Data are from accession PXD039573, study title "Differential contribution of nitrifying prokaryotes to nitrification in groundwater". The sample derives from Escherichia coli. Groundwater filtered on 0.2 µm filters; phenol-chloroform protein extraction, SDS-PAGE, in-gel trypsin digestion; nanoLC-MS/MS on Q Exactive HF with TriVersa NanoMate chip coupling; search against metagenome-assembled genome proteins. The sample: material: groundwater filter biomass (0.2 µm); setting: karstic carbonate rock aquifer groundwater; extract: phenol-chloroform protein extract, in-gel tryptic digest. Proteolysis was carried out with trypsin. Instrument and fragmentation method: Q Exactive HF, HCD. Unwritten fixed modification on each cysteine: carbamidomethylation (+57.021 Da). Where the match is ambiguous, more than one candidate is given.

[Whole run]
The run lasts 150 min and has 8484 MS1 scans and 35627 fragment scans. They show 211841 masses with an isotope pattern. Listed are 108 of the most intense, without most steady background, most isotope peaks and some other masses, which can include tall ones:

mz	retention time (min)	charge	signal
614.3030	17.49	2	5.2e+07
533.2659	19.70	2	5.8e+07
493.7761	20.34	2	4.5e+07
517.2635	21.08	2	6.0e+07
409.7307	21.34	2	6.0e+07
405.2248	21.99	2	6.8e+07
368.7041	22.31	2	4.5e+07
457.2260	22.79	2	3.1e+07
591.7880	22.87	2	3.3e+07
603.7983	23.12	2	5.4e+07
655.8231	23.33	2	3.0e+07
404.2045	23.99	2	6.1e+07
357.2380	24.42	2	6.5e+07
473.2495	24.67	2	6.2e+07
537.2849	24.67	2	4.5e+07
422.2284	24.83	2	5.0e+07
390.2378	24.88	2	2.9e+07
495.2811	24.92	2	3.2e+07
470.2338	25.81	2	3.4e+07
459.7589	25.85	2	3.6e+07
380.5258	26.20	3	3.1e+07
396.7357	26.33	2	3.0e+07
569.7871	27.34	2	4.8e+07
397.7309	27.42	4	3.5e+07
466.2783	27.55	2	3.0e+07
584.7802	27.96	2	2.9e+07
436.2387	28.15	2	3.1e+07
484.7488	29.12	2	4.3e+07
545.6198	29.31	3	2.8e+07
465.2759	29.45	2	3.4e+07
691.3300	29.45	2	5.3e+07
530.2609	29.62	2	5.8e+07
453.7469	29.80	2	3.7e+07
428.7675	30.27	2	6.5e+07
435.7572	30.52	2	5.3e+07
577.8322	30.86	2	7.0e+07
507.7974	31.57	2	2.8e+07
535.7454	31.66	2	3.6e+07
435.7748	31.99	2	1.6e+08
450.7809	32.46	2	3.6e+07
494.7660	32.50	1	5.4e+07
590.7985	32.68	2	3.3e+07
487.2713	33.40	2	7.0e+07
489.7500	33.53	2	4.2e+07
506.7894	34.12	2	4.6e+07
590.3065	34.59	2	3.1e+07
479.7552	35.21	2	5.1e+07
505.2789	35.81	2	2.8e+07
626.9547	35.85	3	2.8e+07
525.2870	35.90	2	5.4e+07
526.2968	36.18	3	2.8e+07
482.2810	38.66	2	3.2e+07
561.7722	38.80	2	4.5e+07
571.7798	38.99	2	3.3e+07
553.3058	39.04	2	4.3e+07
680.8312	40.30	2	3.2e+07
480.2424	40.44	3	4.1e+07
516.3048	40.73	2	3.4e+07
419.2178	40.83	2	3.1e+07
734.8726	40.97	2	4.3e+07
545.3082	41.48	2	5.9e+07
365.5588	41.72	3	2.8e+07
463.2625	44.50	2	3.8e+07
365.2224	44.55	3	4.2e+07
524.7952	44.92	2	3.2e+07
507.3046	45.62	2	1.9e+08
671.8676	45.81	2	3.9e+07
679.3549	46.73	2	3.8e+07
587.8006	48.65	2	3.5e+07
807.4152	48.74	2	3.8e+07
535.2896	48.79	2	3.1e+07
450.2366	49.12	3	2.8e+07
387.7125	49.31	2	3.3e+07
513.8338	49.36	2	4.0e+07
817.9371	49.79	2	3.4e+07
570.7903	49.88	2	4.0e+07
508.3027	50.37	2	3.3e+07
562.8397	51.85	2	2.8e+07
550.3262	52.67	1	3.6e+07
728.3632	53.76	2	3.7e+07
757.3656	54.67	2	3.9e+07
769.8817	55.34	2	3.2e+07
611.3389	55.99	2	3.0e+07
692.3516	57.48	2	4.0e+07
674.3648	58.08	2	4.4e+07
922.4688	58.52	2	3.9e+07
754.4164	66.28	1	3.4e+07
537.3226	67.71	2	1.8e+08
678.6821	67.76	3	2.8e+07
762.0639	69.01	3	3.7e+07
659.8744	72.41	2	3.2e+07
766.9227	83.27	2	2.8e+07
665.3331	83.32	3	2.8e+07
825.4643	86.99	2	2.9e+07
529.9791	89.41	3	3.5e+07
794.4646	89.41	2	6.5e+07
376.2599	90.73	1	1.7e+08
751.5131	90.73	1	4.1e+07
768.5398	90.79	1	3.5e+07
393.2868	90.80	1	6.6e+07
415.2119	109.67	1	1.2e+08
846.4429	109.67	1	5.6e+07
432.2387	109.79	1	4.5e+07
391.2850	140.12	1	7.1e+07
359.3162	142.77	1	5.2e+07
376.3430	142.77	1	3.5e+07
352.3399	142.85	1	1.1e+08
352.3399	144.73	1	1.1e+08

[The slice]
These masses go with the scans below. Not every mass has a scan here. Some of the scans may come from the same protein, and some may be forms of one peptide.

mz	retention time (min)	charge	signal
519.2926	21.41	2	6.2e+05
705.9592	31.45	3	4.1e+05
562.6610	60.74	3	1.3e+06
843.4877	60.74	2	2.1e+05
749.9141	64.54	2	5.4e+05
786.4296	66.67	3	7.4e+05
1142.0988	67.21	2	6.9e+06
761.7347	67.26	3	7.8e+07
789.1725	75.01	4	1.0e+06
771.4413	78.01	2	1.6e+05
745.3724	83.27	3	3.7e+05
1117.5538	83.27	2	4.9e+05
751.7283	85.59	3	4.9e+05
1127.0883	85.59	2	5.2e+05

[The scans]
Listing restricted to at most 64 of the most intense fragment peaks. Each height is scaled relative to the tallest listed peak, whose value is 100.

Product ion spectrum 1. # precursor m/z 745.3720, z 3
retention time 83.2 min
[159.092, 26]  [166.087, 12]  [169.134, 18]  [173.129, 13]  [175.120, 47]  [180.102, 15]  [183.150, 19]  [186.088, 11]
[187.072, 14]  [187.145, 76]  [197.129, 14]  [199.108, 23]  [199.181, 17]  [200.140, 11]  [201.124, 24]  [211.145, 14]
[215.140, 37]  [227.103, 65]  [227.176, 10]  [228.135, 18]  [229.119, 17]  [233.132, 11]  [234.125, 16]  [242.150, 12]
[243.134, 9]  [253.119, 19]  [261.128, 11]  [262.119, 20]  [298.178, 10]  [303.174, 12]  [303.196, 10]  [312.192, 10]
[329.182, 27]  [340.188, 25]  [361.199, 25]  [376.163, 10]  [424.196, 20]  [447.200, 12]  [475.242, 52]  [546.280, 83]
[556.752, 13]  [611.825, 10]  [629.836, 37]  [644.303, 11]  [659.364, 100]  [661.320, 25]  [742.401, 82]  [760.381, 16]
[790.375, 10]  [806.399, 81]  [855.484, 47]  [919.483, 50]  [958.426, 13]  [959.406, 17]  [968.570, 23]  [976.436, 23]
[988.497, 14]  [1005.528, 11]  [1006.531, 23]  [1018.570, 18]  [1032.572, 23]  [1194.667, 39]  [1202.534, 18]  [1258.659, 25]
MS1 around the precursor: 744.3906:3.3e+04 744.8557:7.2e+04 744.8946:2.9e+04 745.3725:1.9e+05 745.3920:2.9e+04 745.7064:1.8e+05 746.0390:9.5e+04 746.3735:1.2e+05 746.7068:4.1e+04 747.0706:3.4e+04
Fragment assignments:
* 159.092 = Imm-W
* 175.120 = y1
* 186.088 = int. NA
* 187.072 = int. EG
* 187.145 = a2
* 197.129 = b2-H2O
* 199.108 = int. EP-CO
* 199.181 = int. LL-CO
* 200.140 = int. LN-CO
* 215.140 = b2
* 227.103 = int. EP
* 227.176 = int. LL
* 228.135 = int. LN
* 233.132 = int. LM[Oxidation]-CO
* 234.125 = int. NF-CO
* 243.134 = int. EL
* 261.128 = int. LM[Oxidation]
* 262.119 = int. NF
* 329.182 = b3
* 340.188 = int. PEL
* 361.199 = y2
* 376.163 = int. NFN
* 447.200 = int. NFNA
* 475.242 = y3
* 546.280 = y4
* 629.836 = y10^2
* 644.303 = b6-NH3
* 659.364 = y5
* 742.401 = y6-CH4SO
* 790.375 = b7
* 806.399 = y6
* 855.484 = y7-CH4SO
* 919.483 = y7
* 958.426 = b9-H2O
* 959.406 = b9-NH3
* 968.570 = y8-CH4SO
* 976.436 = b9
* 1032.572 = y8
* 1194.667 = y10-CH4SO
* 1202.534 = b11
* 1258.659 = y10
Candidate peptides:
1) TLNFNAEGEPELLM[Oxidation]LANWR, probability 0.99

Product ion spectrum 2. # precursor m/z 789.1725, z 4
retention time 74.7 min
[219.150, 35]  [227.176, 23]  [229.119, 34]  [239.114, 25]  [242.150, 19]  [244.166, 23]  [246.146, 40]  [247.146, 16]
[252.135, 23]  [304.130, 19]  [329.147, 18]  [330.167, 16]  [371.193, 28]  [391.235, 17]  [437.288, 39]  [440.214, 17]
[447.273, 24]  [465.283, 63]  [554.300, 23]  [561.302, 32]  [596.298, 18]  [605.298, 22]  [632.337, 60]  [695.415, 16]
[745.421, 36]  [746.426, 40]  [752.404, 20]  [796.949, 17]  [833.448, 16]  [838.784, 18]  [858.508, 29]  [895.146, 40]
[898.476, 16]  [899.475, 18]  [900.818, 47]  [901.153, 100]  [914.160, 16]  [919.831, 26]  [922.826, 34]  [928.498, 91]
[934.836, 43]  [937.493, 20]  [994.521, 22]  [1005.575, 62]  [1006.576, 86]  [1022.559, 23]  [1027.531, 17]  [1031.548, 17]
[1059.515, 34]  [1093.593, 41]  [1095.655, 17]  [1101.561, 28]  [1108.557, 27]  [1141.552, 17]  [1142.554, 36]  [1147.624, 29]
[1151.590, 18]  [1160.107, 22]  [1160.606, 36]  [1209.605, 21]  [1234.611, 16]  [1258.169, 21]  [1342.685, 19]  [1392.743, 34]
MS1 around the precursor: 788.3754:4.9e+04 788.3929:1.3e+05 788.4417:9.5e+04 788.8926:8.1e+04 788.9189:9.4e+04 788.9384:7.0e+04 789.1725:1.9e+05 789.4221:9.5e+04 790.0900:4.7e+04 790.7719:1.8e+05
Fragment assignments:
* 227.176 = b2
* 437.288 = a4
* 447.273 = b4-H2O
* 465.283 = b4
* 596.298 = b11-H2O^2
* 937.493 = b8
* 994.521 = b9
* 1108.557 = b10
* 1209.605 = b11
Candidate peptides:
1) IITHPNFNGNTLDNDIMLIKLSSPATLNS, probability 0.60

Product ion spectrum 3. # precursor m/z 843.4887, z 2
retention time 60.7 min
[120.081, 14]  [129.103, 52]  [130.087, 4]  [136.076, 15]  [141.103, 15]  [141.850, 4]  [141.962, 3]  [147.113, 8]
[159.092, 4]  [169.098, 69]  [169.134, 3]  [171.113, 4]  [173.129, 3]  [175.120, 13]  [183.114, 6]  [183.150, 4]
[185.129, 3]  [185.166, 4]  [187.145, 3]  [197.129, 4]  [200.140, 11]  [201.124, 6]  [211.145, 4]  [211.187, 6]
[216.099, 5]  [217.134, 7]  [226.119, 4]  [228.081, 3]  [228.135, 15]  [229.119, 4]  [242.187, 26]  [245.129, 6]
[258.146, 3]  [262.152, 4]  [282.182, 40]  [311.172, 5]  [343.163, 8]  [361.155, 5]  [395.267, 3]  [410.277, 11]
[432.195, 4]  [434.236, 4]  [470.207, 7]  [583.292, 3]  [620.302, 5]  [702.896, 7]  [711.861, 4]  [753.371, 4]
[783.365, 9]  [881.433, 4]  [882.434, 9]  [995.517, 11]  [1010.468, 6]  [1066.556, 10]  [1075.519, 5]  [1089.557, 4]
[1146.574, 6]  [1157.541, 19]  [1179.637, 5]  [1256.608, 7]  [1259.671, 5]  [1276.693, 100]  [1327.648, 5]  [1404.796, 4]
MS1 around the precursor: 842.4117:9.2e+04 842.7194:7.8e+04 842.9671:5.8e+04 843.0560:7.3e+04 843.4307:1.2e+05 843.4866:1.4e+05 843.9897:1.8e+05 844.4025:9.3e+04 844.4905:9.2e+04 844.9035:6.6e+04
Fragment assignments:
* 136.076 = Imm-Y
* 141.103 = a2
* 169.098 = b2
* 175.120 = y1
* 183.150 = int. PL-CO
* 185.129 = int. AL
* 211.145 = int. PL
* 242.187 = int. LK
* 262.152 = y2
* 282.182 = b3
* 395.267 = int. PLAL
* 410.277 = b4
* 434.236 = y4
* 620.302 = y6
* 702.896 = y13^2
* 783.365 = y7
* 882.434 = y8
* 995.517 = y9
* 1066.556 = y10
* 1179.637 = y11
* 1259.671 = y12-NH3
* 1276.693 = y12
* 1404.796 = y13
Candidate peptides:
1) PALKPLALVYGEATSR, probability 0.99

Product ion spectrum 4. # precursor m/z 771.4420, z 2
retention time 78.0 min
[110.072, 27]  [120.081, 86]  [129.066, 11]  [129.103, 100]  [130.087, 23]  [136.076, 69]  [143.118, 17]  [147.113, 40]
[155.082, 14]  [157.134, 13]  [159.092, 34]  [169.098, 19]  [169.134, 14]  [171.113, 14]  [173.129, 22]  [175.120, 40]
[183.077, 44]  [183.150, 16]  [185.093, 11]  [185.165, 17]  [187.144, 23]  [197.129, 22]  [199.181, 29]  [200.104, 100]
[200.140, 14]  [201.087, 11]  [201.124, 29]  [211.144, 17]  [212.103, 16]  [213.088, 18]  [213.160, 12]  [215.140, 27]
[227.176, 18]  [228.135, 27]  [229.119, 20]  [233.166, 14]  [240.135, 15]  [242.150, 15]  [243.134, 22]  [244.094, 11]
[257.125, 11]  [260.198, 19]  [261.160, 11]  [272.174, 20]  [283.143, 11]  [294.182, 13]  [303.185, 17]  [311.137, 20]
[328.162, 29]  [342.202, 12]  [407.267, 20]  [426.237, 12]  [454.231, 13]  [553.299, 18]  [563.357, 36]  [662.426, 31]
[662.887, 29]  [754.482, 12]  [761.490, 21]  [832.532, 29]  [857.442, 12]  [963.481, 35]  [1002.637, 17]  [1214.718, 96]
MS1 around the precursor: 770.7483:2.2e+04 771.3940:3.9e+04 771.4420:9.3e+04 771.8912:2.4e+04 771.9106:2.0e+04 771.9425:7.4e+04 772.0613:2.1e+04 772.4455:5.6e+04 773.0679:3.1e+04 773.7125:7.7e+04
Fragment assignments:
* 120.081 = Imm-F
* 129.103 = y1-H2O
* 130.087 = y1-NH3
* 147.113 = y1
* 183.077 = b2-NH3
* 200.104 = b2
* 242.150 = int. GLA
* 260.198 = y2
* 311.137 = b3-NH3
* 328.162 = b3
* 407.267 = y3
* 454.231 = int. PDGLA
* 553.299 = int. PDGLAV
* 563.357 = y5
* 662.426 = y6
* 662.887 = y13-H2O^2
* 761.490 = y7
* 832.532 = y8
* 1002.637 = y10
* 1214.718 = y12
Candidate peptides:
1) AQQPDGLAVVGVFLK, probability 0.99

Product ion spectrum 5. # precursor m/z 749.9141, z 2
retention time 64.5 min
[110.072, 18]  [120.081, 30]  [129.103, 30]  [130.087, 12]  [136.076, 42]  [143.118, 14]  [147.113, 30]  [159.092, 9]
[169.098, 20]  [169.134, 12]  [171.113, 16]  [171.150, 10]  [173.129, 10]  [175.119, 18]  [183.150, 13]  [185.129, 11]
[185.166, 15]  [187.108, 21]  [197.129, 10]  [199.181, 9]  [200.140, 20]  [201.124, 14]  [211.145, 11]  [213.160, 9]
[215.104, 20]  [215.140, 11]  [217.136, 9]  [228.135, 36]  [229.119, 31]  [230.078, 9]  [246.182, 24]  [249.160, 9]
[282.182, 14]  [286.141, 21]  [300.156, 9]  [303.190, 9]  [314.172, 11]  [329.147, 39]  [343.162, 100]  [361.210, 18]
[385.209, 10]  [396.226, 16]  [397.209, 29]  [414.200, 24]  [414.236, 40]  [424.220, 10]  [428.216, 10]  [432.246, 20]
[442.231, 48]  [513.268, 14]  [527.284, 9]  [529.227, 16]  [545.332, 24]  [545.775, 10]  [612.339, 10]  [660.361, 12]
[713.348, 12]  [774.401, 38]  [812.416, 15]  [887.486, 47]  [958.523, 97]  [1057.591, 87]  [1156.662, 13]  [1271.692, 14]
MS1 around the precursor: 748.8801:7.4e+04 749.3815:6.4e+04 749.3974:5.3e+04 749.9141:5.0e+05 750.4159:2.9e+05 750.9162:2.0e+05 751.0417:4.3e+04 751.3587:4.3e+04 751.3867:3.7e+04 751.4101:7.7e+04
Fragment assignments:
* 129.103 = y1-H2O
* 130.087 = y1-NH3
* 143.118 = int. VA-CO
* 147.113 = y1
* 171.113 = int. VA
* 185.129 = int. AI
* 187.108 = int. DV-CO
* 197.129 = int. LT-H2O
* 200.140 = a2
* 201.124 = int. ID-CO
* 215.104 = int. DV
* 215.140 = int. LT
* 228.135 = b2
* 229.119 = int. ID
* 230.078 = int. ND
* 286.141 = int. TSP
* 314.172 = y3-NH3
* 343.162 = b3
* 385.209 = int. DVVA
* 414.200 = int. AIND
* 414.236 = y4-H2O
* 424.220 = b4-H2O
* 432.246 = y4
* 442.231 = b4
* 545.332 = y5
* 612.339 = b6
* 660.361 = y6
* 774.401 = y7
* 887.486 = y8
* 958.523 = y9
* 1057.591 = y10
* 1156.662 = y11
* 1271.692 = y12
Candidate peptides:
1) NIDVVAINDLTSPK, probability 0.99

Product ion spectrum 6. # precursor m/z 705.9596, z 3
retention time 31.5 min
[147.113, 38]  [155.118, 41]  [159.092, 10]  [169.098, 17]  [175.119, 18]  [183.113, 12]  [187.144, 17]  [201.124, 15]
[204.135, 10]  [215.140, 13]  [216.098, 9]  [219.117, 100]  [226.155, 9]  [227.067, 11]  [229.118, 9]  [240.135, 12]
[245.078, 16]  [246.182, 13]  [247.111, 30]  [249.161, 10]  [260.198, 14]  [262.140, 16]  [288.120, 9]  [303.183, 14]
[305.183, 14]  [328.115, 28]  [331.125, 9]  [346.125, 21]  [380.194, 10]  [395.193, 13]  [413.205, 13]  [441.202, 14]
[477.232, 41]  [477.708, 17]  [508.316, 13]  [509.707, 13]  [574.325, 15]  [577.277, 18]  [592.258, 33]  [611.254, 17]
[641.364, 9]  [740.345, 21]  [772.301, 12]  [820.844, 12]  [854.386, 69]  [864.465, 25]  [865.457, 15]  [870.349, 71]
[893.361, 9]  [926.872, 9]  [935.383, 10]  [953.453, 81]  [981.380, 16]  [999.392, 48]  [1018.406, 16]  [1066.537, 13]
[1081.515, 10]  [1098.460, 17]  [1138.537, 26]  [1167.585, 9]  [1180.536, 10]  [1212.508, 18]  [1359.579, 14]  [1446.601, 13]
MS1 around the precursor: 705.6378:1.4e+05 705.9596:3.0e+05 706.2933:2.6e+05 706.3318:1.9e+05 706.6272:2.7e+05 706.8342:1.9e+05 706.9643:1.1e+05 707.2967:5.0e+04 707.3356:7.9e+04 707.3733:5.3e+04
Fragment assignments:
* 147.113 = y1
* 183.113 = b2-CH4SO
* 201.124 = int. VE-CO
* 216.098 = int. SQ
* 219.117 = a2
* 229.118 = int. VE
* 247.111 = b2
* 262.140 = y2
* 288.120 = y5-NH3^2
* 331.125 = int. DSQ
* 477.232 = y4
* 509.707 = b9^2
* 592.258 = y5
* 820.844 = y14^2
* 870.349 = y7
* 926.872 = y16-NH3^2
* 935.383 = y16^2
* 981.380 = y8-H2O
* 999.392 = y8
* 1018.406 = b9
* 1098.460 = y9
* 1212.508 = y10
* 1359.579 = y11
* 1446.601 = y12
Candidate peptides:
1) M[Oxidation]VNN[Deamidated]GHSFNVEYDDSQDK, probability 0.85
2) M[Oxidation]VN[Deamidated]NGHSFNVEYDDSQDK, probability 0.15
The peaks do not settle the modification site.

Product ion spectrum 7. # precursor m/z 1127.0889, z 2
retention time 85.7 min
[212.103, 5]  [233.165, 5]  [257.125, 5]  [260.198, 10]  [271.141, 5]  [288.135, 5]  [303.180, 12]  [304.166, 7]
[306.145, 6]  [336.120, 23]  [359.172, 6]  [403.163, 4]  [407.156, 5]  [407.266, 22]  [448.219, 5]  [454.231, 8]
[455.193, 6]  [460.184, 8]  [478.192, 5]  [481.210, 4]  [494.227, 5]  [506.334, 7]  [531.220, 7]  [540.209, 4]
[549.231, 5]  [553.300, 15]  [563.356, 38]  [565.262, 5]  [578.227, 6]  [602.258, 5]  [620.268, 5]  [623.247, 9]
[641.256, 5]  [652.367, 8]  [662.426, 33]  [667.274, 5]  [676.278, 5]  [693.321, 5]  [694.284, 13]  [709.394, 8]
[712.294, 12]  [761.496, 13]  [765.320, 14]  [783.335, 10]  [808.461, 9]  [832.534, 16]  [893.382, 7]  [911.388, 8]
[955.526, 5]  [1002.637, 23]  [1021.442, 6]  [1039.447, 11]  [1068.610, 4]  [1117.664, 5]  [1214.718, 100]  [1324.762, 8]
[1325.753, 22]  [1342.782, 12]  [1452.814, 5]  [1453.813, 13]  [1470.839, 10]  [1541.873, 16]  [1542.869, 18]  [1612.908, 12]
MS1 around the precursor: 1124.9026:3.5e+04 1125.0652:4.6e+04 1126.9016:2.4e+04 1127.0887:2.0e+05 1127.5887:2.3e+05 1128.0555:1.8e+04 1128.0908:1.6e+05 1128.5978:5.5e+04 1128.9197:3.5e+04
Compared with scan 4, this peptide measures about 711.29 Da heavier. Recurring here: that scan's y2, y3, y5, y6, y7, y8, y10 and y12. Moved by the same mass: scan 4's b2 to 911.388 (b9 here), b3 to 1039.447 (b10 here).
Fragment assignments:
* 257.125 = int. QQ
* 260.198 = y2
* 271.141 = int. AAQ
* 288.135 = int. FGT-H2O
* 304.166 = int. GVF
* 306.145 = int. FGT
* 336.120 = b3
* 407.266 = y3
* 454.231 = int. PDGLA
* 506.334 = y4
* 540.209 = b5
* 553.300 = int. PDGLAV
* 563.356 = y5
* 623.247 = b6-H2O
* 641.256 = b6
* 662.426 = y6
* 694.284 = b7-H2O
* 712.294 = b7
* 761.496 = y7
* 765.320 = b8-H2O
* 783.335 = b8
* 832.534 = y8
* 893.382 = b9-H2O
* 911.388 = b9
* 1002.637 = y10
* 1021.442 = b10-H2O
* 1039.447 = b10
* 1117.664 = y11
* 1214.718 = y12
* 1324.762 = y13-H2O
* 1325.753 = y13-NH3
* 1342.782 = y13
* 1452.814 = y14-H2O
* 1453.813 = y14-NH3
* 1470.839 = y14
* 1541.873 = y15
* 1542.869 = y15 13C
* 1612.908 = y16
Candidate peptides:
1) YGDFGTAAQQPDGLAVVGVFLK, probability 0.99

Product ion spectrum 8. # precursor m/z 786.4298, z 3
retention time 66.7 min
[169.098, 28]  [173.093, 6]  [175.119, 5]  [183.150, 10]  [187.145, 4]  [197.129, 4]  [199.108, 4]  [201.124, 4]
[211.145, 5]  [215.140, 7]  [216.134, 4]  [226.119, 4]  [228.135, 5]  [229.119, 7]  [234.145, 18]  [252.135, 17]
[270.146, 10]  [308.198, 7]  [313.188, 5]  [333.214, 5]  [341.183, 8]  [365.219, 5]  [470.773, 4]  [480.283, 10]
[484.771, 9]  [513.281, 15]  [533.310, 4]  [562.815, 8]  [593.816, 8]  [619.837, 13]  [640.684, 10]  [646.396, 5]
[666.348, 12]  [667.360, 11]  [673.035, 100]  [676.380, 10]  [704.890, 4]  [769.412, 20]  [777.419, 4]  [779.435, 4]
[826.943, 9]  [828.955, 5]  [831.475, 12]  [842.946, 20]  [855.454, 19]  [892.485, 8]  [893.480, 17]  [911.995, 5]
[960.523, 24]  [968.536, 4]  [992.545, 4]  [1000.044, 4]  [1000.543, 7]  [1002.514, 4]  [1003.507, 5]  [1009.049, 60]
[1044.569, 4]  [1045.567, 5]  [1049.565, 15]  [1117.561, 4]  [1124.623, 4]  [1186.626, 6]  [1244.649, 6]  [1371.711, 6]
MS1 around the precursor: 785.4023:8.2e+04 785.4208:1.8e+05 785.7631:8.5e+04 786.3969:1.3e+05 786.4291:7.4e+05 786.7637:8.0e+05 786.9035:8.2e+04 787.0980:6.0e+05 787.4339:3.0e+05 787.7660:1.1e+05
Fragment assignments:
* 175.119 = y1
* 769.412 = y13^2
Candidate peptides:
1) FISM[Oxidation]IIVAAIYISSALWWTR, probability 0.45
2) PATRSTFGNEEQPVLKASLPSK, probability 0.10
3) FISMIIVAAIYISSALW[Oxidation]WTR, probability 0.05
4) FISMIIVAAIYISSALWW[Oxidation]TR, probability 0.05

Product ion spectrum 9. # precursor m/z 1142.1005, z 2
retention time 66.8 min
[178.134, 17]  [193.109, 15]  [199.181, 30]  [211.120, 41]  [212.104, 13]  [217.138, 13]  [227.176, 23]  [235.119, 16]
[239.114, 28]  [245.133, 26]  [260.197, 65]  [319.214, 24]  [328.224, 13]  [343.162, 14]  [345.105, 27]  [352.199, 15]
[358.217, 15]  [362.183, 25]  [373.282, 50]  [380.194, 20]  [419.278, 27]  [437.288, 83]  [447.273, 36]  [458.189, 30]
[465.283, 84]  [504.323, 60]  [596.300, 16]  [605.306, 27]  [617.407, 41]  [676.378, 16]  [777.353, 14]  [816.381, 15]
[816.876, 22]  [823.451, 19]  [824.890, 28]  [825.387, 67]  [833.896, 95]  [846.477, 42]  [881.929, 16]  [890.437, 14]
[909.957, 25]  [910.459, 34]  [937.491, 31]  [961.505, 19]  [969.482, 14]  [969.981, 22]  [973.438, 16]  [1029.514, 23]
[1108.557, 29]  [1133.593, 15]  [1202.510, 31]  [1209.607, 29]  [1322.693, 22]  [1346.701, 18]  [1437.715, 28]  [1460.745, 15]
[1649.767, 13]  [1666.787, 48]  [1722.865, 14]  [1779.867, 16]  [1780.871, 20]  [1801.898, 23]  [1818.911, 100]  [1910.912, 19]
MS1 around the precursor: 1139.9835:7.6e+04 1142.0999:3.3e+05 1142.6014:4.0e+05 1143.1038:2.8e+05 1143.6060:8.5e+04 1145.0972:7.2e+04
Fragment assignments:
* 199.181 = a2
* 211.120 = int. TH-CO
* 212.104 = int. PN
* 217.138 = int. IM-CO
* 227.176 = b2
* 235.119 = int. HP
* 239.114 = int. TH
* 245.133 = int. IM
* 260.197 = y2
* 328.224 = b3
* 343.162 = int. LDN
* 345.105 = int. DND
* 352.199 = int. ITH
* 358.217 = int. IML
* 373.282 = y3
* 437.288 = a4
* 447.273 = b4-H2O
* 458.189 = int. LDND
* 465.283 = b4
* 504.323 = y4
* 596.300 = b11-H2O^2
* 605.306 = b11^2
* 617.407 = y5
* 676.378 = b6
* 823.451 = b7
* 824.890 = b15-H2O^2
* 825.387 = b15-NH3^2
* 833.896 = b15^2
* 846.477 = y7
* 881.929 = b16-NH3^2
* 890.437 = b16^2
* 909.957 = y16^2
* 910.459 = y16^2 13C
* 937.491 = b8
* 961.505 = y8
* 969.482 = y17-H2O^2
* 969.981 = y17-NH3^2
* 1108.557 = b10
* 1133.593 = precursor-NH3^2
* 1209.607 = b11
* 1322.693 = b12
* 1346.701 = y12
* 1437.715 = b13
* 1460.745 = y13
* 1649.767 = b15-NH3
* 1666.787 = b15
* 1779.867 = b16
* 1780.871 = b16 13C
* 1801.898 = y16-NH3
* 1818.911 = y16
* 1910.912 = b17
Candidate peptides:
1) IITHPNFNGNTLDNDIMLIK, probability 0.99

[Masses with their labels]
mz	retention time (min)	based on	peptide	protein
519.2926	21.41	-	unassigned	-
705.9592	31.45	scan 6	M[Oxidation]VNN[Deamidated]GHSFNVEYDDSQDK (site uncertain)	CA2 of Bos taurus, a contaminant
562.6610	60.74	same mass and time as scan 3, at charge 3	PALKPLALVYGEATSR	CA2 of Bos taurus, a contaminant
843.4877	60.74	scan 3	PALKPLALVYGEATSR	CA2 of Bos taurus, a contaminant
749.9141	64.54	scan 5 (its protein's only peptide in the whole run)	NIDVVAINDLTSPK	gapC (rests on one peptide)
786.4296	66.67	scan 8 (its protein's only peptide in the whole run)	FISM[Oxidation]IIVAAIYISSALWWTR (only a guess)	tap, if the peptide is right (rests on one peptide)
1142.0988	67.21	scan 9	IITHPNFNGNTLDNDIMLIK	Trypsin (P00761) of Sus scrofa, a contaminant
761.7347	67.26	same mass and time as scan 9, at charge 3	IITHPNFNGNTLDNDIMLIK	Trypsin (P00761) of Sus scrofa, a contaminant
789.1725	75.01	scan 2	IITHPNFNGNTLDNDIMLIKLSSPATLNS (uncertain)	Trypsin (P00761) of Sus scrofa, a contaminant, if the peptide is right
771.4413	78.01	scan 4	AQQPDGLAVVGVFLK	CA2 of Bos taurus, a contaminant
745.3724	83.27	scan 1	TLNFNAEGEPELLM[Oxidation]LANWR	CA2 of Bos taurus, a contaminant
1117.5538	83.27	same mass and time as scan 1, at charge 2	TLNFNAEGEPELLM[Oxidation]LANWR	CA2 of Bos taurus, a contaminant
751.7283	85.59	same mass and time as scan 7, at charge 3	YGDFGTAAQQPDGLAVVGVFLK	CA2 of Bos taurus, a contaminant
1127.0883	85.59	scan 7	YGDFGTAAQQPDGLAVVGVFLK	CA2 of Bos taurus, a contaminant

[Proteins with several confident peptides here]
- Scans 1, 3, 4, 6 and 7: 5 peptides of Carbonic anhydrase 2 (CA2, P00921, Bos taurus), a common contaminant. These scans cover residues 42-57, 59-76, 127-148 and 227-245 of its 260 residues.